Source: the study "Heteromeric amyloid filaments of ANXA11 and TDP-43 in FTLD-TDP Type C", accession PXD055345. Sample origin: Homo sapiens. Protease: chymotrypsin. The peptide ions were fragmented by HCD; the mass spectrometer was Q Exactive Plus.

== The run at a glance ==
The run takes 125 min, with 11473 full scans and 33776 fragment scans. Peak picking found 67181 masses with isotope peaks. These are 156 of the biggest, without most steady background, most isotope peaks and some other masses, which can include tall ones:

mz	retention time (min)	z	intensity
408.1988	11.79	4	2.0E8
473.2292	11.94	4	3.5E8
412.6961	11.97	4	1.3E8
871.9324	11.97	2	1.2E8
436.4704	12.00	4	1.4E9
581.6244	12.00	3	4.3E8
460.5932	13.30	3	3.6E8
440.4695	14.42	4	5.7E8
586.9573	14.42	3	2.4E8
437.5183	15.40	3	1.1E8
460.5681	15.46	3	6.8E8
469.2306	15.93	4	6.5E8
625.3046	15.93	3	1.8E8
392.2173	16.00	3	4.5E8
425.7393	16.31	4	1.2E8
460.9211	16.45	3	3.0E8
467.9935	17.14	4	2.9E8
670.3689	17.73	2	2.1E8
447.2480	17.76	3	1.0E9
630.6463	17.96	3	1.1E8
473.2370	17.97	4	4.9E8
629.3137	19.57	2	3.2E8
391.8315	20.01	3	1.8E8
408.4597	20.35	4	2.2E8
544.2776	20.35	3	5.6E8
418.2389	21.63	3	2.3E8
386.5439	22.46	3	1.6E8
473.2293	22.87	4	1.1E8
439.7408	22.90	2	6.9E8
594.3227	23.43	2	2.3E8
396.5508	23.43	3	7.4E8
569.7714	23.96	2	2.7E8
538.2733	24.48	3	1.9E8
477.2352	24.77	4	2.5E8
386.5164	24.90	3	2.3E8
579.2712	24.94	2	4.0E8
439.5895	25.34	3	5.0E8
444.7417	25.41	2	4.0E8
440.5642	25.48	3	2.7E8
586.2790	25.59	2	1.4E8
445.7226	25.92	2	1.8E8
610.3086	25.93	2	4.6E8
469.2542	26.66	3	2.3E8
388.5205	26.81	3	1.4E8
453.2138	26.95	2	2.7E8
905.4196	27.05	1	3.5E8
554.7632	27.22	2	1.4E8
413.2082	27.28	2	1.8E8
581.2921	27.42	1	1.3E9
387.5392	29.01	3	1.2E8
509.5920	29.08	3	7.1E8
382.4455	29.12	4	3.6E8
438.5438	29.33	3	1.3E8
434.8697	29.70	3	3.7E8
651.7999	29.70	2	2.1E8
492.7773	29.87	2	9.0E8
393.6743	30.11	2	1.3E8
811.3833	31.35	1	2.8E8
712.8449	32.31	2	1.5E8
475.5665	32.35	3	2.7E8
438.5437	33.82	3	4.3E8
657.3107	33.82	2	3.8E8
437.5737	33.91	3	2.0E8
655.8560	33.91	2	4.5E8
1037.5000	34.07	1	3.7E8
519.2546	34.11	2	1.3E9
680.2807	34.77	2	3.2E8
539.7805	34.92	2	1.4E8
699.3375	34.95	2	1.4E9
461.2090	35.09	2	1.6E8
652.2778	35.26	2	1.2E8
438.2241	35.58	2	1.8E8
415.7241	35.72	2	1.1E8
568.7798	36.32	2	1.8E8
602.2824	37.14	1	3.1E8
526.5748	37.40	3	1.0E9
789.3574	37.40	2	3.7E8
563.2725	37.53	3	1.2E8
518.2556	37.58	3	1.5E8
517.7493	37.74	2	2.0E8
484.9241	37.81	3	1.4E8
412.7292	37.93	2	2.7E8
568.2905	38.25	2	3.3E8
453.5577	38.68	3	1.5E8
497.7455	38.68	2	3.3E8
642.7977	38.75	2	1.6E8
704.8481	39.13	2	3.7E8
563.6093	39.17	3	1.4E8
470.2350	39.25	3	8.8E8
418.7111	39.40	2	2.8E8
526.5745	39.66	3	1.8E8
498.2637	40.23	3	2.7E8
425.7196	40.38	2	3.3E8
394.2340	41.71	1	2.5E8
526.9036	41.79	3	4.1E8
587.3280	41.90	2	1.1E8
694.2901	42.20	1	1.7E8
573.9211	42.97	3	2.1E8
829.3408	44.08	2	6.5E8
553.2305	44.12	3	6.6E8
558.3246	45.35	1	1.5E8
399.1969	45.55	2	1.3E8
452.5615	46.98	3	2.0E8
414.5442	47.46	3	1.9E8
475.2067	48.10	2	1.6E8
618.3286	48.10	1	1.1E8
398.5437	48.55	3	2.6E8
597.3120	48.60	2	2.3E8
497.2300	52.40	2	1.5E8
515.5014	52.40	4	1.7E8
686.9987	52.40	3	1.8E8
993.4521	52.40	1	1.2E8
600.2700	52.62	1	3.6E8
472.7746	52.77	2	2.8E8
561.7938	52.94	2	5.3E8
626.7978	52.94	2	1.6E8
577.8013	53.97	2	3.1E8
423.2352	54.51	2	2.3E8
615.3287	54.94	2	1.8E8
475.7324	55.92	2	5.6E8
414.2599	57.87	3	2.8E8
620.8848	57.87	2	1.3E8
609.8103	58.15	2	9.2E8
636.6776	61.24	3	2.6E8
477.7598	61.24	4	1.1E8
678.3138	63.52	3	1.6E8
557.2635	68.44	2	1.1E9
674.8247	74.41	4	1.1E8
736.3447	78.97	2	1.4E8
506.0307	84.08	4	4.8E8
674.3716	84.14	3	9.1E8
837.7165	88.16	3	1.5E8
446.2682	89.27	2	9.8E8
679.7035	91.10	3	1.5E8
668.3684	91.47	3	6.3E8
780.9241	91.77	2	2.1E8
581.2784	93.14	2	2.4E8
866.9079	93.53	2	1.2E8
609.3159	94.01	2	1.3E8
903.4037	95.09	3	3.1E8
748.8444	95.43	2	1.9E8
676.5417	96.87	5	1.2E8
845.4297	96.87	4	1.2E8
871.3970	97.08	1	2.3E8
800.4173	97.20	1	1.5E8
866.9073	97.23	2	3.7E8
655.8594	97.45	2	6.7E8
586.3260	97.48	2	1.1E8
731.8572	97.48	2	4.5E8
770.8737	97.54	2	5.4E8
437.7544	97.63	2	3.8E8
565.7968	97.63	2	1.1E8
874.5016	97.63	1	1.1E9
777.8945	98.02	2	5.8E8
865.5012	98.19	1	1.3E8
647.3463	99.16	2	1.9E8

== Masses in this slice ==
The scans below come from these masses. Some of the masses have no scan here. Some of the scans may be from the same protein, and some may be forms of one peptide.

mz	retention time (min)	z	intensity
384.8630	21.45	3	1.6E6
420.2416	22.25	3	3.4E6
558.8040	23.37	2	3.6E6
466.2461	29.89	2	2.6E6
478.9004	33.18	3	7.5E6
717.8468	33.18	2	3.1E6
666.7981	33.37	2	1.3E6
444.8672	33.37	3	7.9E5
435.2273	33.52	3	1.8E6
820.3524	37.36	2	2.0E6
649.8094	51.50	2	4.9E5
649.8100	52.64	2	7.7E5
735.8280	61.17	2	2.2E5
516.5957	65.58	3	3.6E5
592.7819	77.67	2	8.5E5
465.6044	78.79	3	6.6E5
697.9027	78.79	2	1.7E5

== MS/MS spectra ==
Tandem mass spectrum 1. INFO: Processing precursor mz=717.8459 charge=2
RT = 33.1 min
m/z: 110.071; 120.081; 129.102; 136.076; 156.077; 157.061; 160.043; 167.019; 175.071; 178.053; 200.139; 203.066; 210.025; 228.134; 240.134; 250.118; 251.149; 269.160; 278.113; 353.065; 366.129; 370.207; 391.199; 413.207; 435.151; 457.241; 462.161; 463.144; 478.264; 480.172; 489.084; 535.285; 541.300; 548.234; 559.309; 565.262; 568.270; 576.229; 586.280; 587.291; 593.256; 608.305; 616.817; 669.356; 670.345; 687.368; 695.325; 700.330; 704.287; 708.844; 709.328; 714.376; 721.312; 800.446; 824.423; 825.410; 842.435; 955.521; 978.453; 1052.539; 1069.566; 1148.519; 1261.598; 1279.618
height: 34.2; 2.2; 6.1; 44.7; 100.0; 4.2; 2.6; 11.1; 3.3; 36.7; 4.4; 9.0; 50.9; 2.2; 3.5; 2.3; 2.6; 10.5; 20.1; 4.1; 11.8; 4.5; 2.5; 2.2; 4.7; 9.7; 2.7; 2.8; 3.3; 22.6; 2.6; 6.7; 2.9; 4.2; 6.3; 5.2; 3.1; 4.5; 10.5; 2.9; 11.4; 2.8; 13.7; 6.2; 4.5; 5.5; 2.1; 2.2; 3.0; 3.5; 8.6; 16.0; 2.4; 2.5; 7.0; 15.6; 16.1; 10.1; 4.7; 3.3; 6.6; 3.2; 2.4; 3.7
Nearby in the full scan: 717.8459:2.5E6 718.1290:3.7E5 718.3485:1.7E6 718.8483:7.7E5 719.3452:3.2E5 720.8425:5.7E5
Ion assignments: 110.071 -> imm. H, 136.076 -> imm. Y, 156.077 -> y1, 175.071 -> a2, 200.139 -> int NI-CO, 203.066 -> b2, 228.134 -> int NI, 250.118 -> int YN-CO, 251.149 -> y2-H2O, 269.160 -> y2, 278.113 -> int YN, 366.129 -> b3, 370.207 -> y3, 391.199 -> int YNI, 413.207 -> y7-NH3²⁺, 457.241 -> y4, 462.161 -> b4-H2O, 463.144 -> b4-NH3, 478.264 -> y8²⁺, 480.172 -> b4, 535.285 -> y9²⁺, 565.262 -> a5, 568.270 -> y5-H2O, 576.229 -> b5-NH3, 586.280 -> y5, 593.256 -> b5, 608.305 -> y10-NH3²⁺, 616.817 -> y10²⁺, 704.287 -> b6-NH3, 708.844 -> prec-H2O²⁺, 709.328 -> prec-NH3²⁺, 714.376 -> y6, 721.312 -> b6, 824.423 -> y7-H2O, 825.410 -> y7-NH3, 842.435 -> y7, 955.521 -> y8, 978.453 -> b8, 1052.539 -> y9-NH3, 1069.566 -> y9, 1148.519 -> b10-H2O, 1261.598 -> b11-H2O, 1279.618 -> b11
Best hit: SDYNIQKESTLH (firm, 99%)
Protein: Ubiquitin-ribosomal protein eS31 fusion protein (RPS27A, P62979) (or a close relative)

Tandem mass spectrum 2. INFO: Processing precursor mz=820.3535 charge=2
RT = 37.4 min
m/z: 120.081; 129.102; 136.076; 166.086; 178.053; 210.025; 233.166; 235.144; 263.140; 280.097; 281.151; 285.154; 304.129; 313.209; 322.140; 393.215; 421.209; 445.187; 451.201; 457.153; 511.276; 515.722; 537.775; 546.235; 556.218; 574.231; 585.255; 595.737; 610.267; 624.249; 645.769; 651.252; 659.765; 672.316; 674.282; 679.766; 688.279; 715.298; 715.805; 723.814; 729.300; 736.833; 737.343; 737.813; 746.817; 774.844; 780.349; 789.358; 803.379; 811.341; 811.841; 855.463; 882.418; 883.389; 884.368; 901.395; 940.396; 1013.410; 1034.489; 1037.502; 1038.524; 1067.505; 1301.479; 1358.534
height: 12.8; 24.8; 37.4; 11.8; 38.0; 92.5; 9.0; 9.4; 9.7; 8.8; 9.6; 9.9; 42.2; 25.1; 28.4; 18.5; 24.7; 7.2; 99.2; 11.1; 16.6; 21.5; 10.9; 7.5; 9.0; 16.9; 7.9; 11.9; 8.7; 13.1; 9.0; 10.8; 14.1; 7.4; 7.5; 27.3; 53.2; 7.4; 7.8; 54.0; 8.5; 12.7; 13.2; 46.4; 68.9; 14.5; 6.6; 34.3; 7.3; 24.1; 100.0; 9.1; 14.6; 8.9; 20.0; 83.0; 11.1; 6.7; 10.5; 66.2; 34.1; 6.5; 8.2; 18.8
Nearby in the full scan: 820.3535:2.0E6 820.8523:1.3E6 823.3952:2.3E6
Ion assignments: 120.081 -> imm. F, 166.086 -> y1, 285.154 -> int GAGV, 313.209 -> b2, 393.215 -> y4, 451.201 -> b7²⁺, 515.722 -> b8²⁺, 585.255 -> b4-NH3, 595.737 -> b9²⁺, 610.267 -> y6, 624.249 -> b10²⁺, 651.252 -> b11-NH3²⁺, 659.765 -> b11²⁺, 679.766 -> b12-NH3²⁺, 688.279 -> b12²⁺, 729.300 -> b13-NH3²⁺, 737.813 -> b13²⁺, 811.341 -> prec-H2O²⁺, 811.841 -> prec-NH3²⁺, 883.389 -> b7-H2O, 884.368 -> b7-NH3, 901.395 -> b7, 1013.410 -> b8-NH3, 1358.534 -> b12-NH3
Best hit: RREC[Carbamidomethyl]PSDEC[Carbamidomethyl]GAGVF (firm, 99%)
Protein: Ubiquitin-ribosomal protein eS31 fusion protein (RPS27A, P62979)

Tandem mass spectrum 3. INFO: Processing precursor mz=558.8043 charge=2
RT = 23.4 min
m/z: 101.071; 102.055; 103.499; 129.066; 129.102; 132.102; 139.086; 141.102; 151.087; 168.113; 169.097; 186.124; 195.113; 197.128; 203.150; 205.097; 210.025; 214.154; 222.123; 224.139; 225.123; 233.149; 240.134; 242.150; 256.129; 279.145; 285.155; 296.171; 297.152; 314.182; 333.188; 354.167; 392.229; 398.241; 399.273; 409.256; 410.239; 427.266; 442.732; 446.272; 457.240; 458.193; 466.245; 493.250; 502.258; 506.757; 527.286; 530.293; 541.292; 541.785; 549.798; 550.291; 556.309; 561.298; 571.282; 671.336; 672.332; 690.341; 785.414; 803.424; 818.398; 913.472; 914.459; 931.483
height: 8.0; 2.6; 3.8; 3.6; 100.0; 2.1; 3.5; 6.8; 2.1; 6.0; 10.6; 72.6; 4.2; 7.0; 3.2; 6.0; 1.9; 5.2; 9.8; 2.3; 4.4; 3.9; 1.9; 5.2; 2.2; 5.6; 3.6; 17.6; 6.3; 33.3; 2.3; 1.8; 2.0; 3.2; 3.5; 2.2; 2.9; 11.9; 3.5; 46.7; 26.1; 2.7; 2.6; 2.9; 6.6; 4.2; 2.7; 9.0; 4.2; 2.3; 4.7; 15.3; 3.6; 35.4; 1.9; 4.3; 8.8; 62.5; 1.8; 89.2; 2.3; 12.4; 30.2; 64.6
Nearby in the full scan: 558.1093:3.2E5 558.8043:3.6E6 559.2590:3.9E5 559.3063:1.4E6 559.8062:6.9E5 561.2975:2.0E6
Ion assignments: 101.071 -> imm. Q, 102.055 -> imm. E, 132.102 -> y1, 168.113 -> b2-H2O, 169.097 -> b2-NH3, 186.124 -> b2, 214.154 -> int QL-CO, 233.149 -> y2, 242.150 -> int QL, 296.171 -> b3-H2O, 297.152 -> b3-NH3, 314.182 -> b3, 399.273 -> a4, 409.256 -> b4-H2O, 410.239 -> b4-NH3, 427.266 -> b4, 442.732 -> b8²⁺, 446.272 -> y4, 457.240 -> y8-H2O²⁺, 466.245 -> y8²⁺, 530.293 -> y9²⁺, 549.798 -> prec-H2O²⁺, 550.291 -> prec-NH3²⁺, 556.309 -> b5, 561.298 -> y5, 671.336 -> b6, 672.332 -> y6-H2O, 690.341 -> y6, 785.414 -> y7-H2O, 803.424 -> y7, 913.472 -> y8-H2O, 914.459 -> y8-NH3, 931.483 -> y8
Best hit: GKQLEDGRTL (firm, 99%)
Protein: Ubiquitin-ribosomal protein eS31 fusion protein (RPS27A, P62979) (or a close relative)

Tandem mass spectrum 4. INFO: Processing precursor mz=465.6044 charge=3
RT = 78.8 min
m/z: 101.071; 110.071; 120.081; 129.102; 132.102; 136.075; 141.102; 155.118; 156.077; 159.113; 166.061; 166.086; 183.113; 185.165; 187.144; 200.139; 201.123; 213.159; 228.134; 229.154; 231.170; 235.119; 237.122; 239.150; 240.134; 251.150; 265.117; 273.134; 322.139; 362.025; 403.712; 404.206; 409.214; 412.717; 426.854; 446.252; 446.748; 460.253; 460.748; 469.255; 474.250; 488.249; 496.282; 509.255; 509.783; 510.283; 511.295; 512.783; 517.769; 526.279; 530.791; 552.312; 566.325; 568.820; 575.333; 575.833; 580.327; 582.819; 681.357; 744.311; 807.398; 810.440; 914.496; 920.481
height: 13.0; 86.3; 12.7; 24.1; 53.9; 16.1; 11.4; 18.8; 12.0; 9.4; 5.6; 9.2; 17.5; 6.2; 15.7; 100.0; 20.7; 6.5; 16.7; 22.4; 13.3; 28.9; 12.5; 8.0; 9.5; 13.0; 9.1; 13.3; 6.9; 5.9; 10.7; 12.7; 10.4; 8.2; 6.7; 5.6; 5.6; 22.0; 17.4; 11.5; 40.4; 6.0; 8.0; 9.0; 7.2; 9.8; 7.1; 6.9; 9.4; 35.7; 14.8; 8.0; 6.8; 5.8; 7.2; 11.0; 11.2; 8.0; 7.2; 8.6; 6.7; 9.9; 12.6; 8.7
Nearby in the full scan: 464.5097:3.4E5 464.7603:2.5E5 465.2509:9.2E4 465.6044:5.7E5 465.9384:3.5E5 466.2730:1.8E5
Ion assignments: 101.071 -> imm. Q, 110.071 -> imm. H, 132.102 -> y1, 200.139 -> a2, 213.159 -> y2-H2O, 228.134 -> b2, 231.170 -> y2, 517.769 -> b9-NH3²⁺, 526.279 -> b9²⁺, 575.333 -> y10-H2O²⁺, 582.819 -> b10²⁺, 914.496 -> b8
Best hit: NIQKESTLHLVL (good, 90%)
Protein: Ubiquitin-ribosomal protein eS31 fusion protein (RPS27A, P62979) (or a close relative)

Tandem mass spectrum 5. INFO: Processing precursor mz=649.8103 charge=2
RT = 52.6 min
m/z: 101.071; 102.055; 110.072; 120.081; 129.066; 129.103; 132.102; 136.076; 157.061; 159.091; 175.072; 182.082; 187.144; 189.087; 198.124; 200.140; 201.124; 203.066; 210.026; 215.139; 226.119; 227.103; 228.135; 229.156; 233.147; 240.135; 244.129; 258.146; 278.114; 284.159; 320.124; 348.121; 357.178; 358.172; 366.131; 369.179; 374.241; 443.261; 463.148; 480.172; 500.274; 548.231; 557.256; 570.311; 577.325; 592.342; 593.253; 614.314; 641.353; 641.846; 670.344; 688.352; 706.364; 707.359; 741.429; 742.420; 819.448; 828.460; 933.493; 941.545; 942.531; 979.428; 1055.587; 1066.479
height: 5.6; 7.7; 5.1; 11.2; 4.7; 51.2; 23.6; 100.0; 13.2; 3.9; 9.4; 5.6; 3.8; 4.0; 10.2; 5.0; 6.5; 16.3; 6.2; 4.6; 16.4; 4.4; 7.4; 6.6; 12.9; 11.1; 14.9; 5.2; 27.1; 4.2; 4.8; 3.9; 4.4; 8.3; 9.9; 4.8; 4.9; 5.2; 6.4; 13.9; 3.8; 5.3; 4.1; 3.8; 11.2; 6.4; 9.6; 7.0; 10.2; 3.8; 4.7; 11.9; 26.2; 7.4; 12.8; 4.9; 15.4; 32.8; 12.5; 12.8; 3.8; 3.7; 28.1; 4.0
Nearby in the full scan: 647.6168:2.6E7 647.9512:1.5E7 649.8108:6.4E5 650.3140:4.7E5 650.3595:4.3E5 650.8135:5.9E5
Relative to scan 1, this peptide measures about 136.07 Da lighter. Shared peaks include scan 1's b2, b3, b4 and b5. Moved by the same mass: scan 1's y7 to 706.364 (y6 here), y8 to 819.448 (y7 here), y9 to 933.493 (y8 here).
Ion assignments: 102.055 -> imm. E, 132.102 -> y1, 136.076 -> imm. Y, 175.072 -> a2, 189.087 -> int ST, 200.140 -> int NI-CO, 203.066 -> b2, 215.139 -> y2-H2O, 228.135 -> int NI, 233.147 -> y2, 258.146 -> int Q[Deamidated]K, 278.114 -> int YN, 348.121 -> b3-H2O, 357.178 -> int NIQ[Deamidated], 366.131 -> b3, 463.148 -> b4-NH3, 480.172 -> b4, 500.274 -> int IQ[Deamidated]KE, 577.325 -> y5, 593.253 -> b5, 688.352 -> y6-H2O, 706.364 -> y6, 819.448 -> y7, 933.493 -> y8, 979.428 -> b8, 1066.479 -> b9
Best hit: SDYNIQ[Deamidated]KESTL (firm, 99%)
Protein: Ubiquitin-ribosomal protein eS31 fusion protein (RPS27A, P62979) (or a close relative)

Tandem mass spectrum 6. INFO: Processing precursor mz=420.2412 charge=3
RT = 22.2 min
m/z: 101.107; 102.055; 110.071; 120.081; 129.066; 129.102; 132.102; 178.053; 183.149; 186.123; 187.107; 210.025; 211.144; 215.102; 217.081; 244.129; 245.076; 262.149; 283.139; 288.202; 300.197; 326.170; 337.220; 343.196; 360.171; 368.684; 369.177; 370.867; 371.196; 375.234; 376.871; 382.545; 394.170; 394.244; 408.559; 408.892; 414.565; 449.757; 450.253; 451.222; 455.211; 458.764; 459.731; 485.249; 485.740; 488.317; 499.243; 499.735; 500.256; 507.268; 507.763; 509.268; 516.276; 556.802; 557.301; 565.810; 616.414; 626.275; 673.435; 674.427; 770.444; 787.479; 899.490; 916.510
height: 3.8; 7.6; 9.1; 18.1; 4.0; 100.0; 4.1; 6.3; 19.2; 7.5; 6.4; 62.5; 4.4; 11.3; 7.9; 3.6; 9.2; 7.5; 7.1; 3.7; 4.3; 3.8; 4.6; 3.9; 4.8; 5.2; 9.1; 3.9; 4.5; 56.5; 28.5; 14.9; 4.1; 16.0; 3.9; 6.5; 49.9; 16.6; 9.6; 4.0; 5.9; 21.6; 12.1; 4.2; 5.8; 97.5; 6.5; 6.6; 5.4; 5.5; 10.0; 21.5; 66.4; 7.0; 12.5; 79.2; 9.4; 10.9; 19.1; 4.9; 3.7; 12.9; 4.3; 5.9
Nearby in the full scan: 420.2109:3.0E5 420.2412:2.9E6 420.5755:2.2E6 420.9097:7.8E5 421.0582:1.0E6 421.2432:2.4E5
Ion assignments: 101.107 -> a1, 102.055 -> imm. E, 132.102 -> y1, 186.123 -> int GK, 187.107 -> int VD-CO, 211.144 -> b2-NH3, 215.102 -> int VD, 217.081 -> int DE-CO, 245.076 -> int DE, 288.202 -> y2, 300.197 -> y5-NH3²⁺, 326.170 -> b3-NH3, 337.220 -> y6²⁺, 343.196 -> b3, 375.234 -> y3, 394.244 -> y7²⁺, 414.565 -> prec-NH3³⁺, 449.757 -> y8-H2O²⁺, 450.253 -> y8-NH3²⁺, 455.211 -> b4-NH3, 458.764 -> y8²⁺, 488.317 -> y4, 507.268 -> y9-H2O²⁺, 507.763 -> y9-NH3²⁺, 516.276 -> y9²⁺, 556.802 -> y10-H2O²⁺, 557.301 -> y10-NH3²⁺, 565.810 -> y10²⁺, 616.414 -> y5, 626.275 -> b6-NH3, 673.435 -> y6, 770.444 -> y7-NH3, 787.479 -> y7, 899.490 -> y8-NH3, 916.510 -> y8
Best hit: KVDENGKISRL (firm, 99%)
Protein: Ubiquitin-ribosomal protein eS31 fusion protein (RPS27A, P62979)

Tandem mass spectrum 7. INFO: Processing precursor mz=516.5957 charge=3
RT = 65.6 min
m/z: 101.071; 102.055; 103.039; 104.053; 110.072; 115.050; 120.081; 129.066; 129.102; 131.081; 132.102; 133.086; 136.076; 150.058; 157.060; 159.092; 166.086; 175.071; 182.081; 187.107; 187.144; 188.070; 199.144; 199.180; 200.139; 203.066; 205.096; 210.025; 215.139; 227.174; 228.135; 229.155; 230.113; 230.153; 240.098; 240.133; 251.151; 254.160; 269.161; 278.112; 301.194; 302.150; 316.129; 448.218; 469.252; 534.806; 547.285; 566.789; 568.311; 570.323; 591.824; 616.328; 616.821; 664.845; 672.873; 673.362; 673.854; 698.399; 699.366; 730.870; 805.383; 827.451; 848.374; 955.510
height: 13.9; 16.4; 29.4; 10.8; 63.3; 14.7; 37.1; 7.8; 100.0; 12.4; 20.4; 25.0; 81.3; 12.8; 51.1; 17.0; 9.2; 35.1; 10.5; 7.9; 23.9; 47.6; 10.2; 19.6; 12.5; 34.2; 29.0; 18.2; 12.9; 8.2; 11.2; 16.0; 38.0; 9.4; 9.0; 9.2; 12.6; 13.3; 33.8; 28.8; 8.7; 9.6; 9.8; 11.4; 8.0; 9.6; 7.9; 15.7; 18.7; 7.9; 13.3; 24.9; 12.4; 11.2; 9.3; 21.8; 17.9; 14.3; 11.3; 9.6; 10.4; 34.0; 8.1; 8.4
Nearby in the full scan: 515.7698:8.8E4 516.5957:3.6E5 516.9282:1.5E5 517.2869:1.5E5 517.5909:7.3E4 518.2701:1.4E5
Compared with scan 1, this peptide measures about 113.09 Da heavier. Recurring here: that scan's b2. Moved by the same mass: scan 1's y1 to 269.161 (y2 here), y4 to 570.323 (y5 here), y5 to 699.366 (y6 here), y6 to 827.451 (y7 here), y7 to 955.510 (y8 here).
Ion assignments: 101.071 -> imm. Q, 102.055 -> imm. E, 110.072 -> imm. H, 132.102 -> y1, 136.076 -> imm. Y, 175.071 -> a2, 203.066 -> b2, 251.151 -> y2-H2O, 269.161 -> y2, 469.252 -> y8-H2O²⁺, 534.806 -> y9²⁺, 570.323 -> y5, 591.824 -> y10²⁺, 664.845 -> y11-NH3²⁺, 673.362 -> y11²⁺, 699.366 -> y6, 730.870 -> y12²⁺, 827.451 -> y7, 955.510 -> y8
Best hit: SDYNIQKESTLHL (firm, 99%)
Protein: Ubiquitin-ribosomal protein eS31 fusion protein (RPS27A, P62979) (or a close relative)

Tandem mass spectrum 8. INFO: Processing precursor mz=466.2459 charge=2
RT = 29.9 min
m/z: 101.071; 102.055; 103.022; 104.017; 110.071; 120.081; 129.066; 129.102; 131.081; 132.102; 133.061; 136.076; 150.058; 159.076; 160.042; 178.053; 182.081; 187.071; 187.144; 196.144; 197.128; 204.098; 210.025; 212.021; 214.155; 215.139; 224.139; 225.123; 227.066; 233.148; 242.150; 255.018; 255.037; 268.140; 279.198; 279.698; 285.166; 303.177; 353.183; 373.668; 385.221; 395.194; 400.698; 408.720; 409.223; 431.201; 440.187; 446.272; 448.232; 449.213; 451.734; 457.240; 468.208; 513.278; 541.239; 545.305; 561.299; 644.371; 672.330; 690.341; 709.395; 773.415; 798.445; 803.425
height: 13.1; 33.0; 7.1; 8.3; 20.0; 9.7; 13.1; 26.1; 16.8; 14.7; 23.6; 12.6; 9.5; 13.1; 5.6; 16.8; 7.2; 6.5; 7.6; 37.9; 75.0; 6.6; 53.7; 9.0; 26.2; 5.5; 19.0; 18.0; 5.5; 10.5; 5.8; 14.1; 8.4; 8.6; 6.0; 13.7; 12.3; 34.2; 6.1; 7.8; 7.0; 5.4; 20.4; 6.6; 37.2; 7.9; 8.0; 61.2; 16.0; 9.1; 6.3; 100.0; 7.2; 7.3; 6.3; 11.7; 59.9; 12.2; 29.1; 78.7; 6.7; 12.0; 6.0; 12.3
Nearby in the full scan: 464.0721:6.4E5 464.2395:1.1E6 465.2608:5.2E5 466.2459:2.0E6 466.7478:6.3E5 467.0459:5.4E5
Relative to scan 3, this peptide measures about 185.12 Da lighter. The peaks in common include scan 3's y1, y2, y4, y5, y6 and y7. Moved by the same mass: that scan's b4 to 242.150 (b2 here).
Ion assignments: 101.071 -> a1, 102.055 -> imm. E, 132.102 -> y1, 214.155 -> a2, 215.139 -> y2-H2O, 224.139 -> b2-H2O, 225.123 -> b2-NH3, 233.148 -> y2, 242.150 -> b2, 353.183 -> b3-H2O, 400.698 -> b7²⁺, 446.272 -> y4, 457.240 -> prec-H2O²⁺, 468.208 -> b4-H2O, 561.299 -> y5, 672.330 -> y6-H2O, 690.341 -> y6, 803.425 -> y7
Best hit: QLEDGRTL (firm, 99%)
Protein: Ubiquitin-ribosomal protein eS31 fusion protein (RPS27A, P62979) (or a close relative)

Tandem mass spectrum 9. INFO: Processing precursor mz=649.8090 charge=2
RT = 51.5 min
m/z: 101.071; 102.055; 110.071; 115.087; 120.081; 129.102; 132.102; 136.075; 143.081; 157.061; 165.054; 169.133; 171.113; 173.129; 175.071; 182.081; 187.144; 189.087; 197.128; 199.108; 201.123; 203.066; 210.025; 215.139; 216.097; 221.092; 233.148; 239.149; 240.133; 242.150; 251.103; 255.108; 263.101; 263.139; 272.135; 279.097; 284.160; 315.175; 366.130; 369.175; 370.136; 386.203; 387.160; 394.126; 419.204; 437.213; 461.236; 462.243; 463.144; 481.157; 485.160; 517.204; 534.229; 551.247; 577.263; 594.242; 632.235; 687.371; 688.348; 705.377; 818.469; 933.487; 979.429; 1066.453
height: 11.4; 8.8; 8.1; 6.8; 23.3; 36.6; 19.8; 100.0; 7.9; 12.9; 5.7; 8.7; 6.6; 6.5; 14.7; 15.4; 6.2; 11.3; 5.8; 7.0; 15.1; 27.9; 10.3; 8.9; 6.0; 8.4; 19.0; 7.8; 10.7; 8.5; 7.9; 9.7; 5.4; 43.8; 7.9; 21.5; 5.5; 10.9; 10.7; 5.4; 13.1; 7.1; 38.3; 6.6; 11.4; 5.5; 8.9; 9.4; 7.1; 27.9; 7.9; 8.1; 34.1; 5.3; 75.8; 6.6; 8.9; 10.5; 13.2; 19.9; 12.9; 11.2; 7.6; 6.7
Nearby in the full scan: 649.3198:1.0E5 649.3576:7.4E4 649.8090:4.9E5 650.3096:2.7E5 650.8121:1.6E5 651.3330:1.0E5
The same precursor as scan 5. A modification may sit on another residue here, which would move the fragments between the two sites. Recurring here: that scan's b2, b3, b8, y1, y2 and y8.
Ion assignments: 101.071 -> imm. Q, 102.055 -> imm. E, 132.102 -> y1, 136.075 -> imm. Y, 175.071 -> a2, 203.066 -> b2, 215.139 -> y2-H2O, 233.148 -> y2, 366.130 -> b3, 386.203 -> int QKE, 394.126 -> int DYN[Deamidated], 463.144 -> b4-H2O, 481.157 -> b4, 594.242 -> b5, 687.371 -> y6-H2O, 688.348 -> y6-NH3, 705.377 -> y6, 818.469 -> y7, 933.487 -> y8, 979.429 -> b8, 1066.453 -> b9
Best hit: SDYN[Deamidated]IQKESTL (firm, 99%)
Protein: Ubiquitin-ribosomal protein eS31 fusion protein (RPS27A, P62979) (or a close relative)

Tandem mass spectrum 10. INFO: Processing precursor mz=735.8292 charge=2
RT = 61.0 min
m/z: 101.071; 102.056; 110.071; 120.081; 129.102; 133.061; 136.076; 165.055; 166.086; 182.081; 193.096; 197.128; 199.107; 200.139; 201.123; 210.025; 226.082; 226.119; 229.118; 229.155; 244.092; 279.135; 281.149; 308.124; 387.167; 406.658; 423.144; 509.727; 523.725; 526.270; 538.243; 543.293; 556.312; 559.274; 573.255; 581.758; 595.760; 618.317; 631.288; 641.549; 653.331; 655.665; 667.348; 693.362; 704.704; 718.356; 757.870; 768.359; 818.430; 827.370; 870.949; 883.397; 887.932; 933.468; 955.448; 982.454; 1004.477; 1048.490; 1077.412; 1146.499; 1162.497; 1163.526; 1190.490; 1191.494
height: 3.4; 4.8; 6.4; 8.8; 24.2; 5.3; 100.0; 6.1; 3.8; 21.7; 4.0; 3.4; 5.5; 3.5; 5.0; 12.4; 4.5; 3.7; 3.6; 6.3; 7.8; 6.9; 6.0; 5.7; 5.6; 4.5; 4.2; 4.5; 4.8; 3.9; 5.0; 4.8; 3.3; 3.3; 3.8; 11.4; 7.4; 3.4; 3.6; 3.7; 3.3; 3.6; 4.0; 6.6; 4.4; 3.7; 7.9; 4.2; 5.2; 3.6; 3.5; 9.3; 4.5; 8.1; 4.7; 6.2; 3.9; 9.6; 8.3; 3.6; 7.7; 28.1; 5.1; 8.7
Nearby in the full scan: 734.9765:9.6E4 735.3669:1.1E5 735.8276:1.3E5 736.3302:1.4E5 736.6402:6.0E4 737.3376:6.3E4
Ion assignments: 136.076 -> imm. Y, 182.081 -> y1, 281.149 -> y2, 308.124 -> b3, 423.144 -> b4, 573.255 -> y10-H2O²⁺, 595.760 -> b11²⁺, 818.430 -> y7, 933.468 -> y8, 1048.490 -> y9, 1077.412 -> b10, 1146.499 -> y10-NH3, 1162.497 -> a11, 1163.526 -> y10, 1190.490 -> b11
Best hit: SGYDN[Deamidated]DRPGNLVY (good, 85%) or SGYDNDRPGN[Deamidated]LVY (speculative, 10%)
Protein: Serine protease 23 (PRSS23, O95084)

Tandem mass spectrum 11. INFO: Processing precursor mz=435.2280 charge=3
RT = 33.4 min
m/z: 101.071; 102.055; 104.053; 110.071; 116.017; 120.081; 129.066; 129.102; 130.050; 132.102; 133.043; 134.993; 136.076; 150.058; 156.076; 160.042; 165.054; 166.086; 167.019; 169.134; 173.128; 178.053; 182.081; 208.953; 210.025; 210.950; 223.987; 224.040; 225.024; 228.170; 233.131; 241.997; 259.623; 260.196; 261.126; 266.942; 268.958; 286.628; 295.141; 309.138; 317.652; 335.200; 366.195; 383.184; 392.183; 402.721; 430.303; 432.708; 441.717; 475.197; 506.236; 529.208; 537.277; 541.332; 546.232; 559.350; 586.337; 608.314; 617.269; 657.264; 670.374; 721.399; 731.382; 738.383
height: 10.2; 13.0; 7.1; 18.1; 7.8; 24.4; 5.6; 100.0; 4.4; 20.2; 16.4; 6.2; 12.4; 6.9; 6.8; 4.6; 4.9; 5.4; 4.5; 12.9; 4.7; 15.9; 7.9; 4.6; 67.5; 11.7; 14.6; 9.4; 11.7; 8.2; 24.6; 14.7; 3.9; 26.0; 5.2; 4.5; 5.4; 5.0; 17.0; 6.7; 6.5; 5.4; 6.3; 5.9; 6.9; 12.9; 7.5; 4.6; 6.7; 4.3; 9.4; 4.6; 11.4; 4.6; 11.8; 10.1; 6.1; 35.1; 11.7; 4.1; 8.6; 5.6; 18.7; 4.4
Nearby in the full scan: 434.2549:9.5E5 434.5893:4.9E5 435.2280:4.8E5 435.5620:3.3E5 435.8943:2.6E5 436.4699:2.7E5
Ion assignments: 101.071 -> imm. Q, 102.055 -> imm. E, 132.102 -> y1, 133.043 -> a1, 260.196 -> y2, 309.138 -> b6²⁺, 335.200 -> y6-H2O²⁺, 430.303 -> y4, 475.197 -> b4, 529.208 -> b5-NH3, 541.332 -> y5-H2O, 546.232 -> b5, 559.350 -> y5, 617.269 -> b6, 670.374 -> y6-NH3
Best hit: C[Carbamidomethyl]GKEAAQEAVKL (firm, 99%)
Protein: Heterogeneous nuclear ribonucleoprotein R (HNRNPR, O43390)

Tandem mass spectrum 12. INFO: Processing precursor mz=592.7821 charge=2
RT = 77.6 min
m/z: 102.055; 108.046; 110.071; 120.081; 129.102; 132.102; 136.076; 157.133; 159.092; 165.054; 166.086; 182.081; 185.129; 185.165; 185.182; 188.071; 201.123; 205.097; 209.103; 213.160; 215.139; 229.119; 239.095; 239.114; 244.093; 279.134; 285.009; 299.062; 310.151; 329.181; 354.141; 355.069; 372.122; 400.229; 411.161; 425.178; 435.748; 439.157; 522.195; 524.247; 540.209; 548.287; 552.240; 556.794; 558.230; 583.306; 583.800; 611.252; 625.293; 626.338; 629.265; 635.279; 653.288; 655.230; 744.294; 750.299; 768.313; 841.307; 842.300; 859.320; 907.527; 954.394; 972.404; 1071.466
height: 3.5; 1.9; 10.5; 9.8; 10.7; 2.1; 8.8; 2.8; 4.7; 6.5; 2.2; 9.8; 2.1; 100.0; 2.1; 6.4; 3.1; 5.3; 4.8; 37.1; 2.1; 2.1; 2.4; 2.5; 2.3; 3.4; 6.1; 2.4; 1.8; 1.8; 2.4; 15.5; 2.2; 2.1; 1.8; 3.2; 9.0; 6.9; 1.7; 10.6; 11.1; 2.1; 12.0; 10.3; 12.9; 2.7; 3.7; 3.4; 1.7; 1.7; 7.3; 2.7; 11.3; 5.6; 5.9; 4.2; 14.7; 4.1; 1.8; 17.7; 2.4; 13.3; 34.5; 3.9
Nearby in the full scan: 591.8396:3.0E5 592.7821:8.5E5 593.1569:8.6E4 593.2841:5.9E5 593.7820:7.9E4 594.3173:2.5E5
Ion assignments: 110.071 -> imm. H, 159.092 -> imm. W, 185.165 -> a2, 201.123 -> int ID-CO, 205.097 -> y1, 209.103 -> int AH, 213.160 -> b2, 229.119 -> int ID, 239.114 -> int HT, 310.151 -> int AHT, 354.141 -> int HTD, 425.178 -> int DAHT, 439.157 -> int DDAH, 558.230 -> y4, 611.252 -> y5-H2O, 629.265 -> y5, 744.294 -> y6, 841.307 -> y7-H2O, 859.320 -> y7, 954.394 -> y8-H2O, 972.404 -> y8, 1071.466 -> y9
Best hit: LVIDDAHTDW (firm, 99%)
Protein: Synapsin-3 (SYN3, O14994)

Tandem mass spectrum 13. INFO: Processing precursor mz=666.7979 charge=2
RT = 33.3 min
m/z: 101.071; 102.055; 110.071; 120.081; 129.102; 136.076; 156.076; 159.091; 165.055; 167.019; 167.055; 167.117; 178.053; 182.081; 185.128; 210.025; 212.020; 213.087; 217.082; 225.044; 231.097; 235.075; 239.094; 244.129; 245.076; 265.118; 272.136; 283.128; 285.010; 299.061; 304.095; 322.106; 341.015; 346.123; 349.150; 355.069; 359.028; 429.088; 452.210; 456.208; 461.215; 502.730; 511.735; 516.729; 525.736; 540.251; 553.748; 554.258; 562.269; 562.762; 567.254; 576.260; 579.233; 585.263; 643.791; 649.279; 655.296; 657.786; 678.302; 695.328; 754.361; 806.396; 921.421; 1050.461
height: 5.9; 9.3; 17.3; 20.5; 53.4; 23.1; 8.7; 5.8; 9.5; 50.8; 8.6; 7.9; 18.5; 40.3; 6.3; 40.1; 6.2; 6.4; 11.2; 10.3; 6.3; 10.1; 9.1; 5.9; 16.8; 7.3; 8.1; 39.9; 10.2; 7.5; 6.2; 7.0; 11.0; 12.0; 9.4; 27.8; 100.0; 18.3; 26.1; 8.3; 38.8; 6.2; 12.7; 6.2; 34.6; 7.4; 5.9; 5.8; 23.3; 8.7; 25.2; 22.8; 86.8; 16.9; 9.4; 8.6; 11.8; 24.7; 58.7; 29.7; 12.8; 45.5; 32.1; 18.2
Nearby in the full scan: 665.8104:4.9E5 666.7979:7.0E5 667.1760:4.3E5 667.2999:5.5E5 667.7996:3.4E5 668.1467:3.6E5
Ion assignments: 102.055 -> imm. E, 120.081 -> imm. F, 136.076 -> imm. Y, 182.081 -> y1, 213.087 -> int ET-H2O, 217.082 -> int DE-CO, 231.097 -> int ET, 244.129 -> int KD, 245.076 -> int DE, 265.118 -> y2-H2O, 283.128 -> y2, 346.123 -> int DET, 452.210 -> b7-H2O²⁺, 461.215 -> b7²⁺, 516.729 -> b8-H2O²⁺, 525.736 -> b8²⁺, 567.254 -> b9-H2O²⁺, 576.260 -> b9²⁺, 579.233 -> b4, 655.296 -> y5, 657.786 -> prec-H2O²⁺, 678.302 -> b5, 754.361 -> y6, 806.396 -> b6, 921.421 -> b7, 1050.461 -> b8
Best hit: RFC[Carbamidomethyl]DVKDETY (firm, 99%)
Protein: Serine protease 23 (PRSS23, O95084)

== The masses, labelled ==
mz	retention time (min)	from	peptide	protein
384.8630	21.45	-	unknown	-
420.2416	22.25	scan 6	KVDENGKISRL	RPS27A
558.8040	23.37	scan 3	GKQLEDGRTL	RPS27A (or a close relative)
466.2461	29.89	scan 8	QLEDGRTL	RPS27A (or a close relative)
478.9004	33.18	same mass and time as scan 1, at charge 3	SDYNIQKESTLH	RPS27A (or a close relative)
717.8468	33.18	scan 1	SDYNIQKESTLH	RPS27A (or a close relative)
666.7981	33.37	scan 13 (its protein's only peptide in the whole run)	RFC[Carbamidomethyl]DVKDETY	PRSS23 (rests on one peptide)
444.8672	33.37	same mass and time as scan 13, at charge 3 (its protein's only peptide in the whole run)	RFC[Carbamidomethyl]DVKDETY	PRSS23 (rests on one peptide)
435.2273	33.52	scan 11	C[Carbamidomethyl]GKEAAQEAVKL	HNRNPR
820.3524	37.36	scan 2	RREC[Carbamidomethyl]PSDEC[Carbamidomethyl]GAGVF	RPS27A
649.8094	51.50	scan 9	SDYN[Deamidated]IQKESTL	RPS27A (or a close relative)
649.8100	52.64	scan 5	SDYNIQ[Deamidated]KESTL	RPS27A (or a close relative)
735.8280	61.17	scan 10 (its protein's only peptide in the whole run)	SGYDN[Deamidated]DRPGNLVY (site uncertain)	PRSS23 (rests on one peptide)
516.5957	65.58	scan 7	SDYNIQKESTLHL	RPS27A (or a close relative)
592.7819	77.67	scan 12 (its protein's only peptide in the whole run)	LVIDDAHTDW	SYN3 (rests on one peptide)
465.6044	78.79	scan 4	NIQKESTLHLVL	RPS27A (or a close relative)
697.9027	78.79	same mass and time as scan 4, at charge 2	NIQKESTLHLVL	RPS27A (or a close relative)

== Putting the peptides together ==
- Scans 1, 2, 3, 4, 5, 6, 7, 8 and 9: 8 peptides of Ubiquitin-ribosomal protein eS31 fusion protein (RPS27A, P62979). These scans cover residues 47-71 and 107-131 of its 156 residues. 6 of the peptides could also come from a close relative.
- Scans 10 and 13: 2 peptides of Serine protease 23 (PRSS23, O95084). These scans cover residues 280-302 of its 383 residues.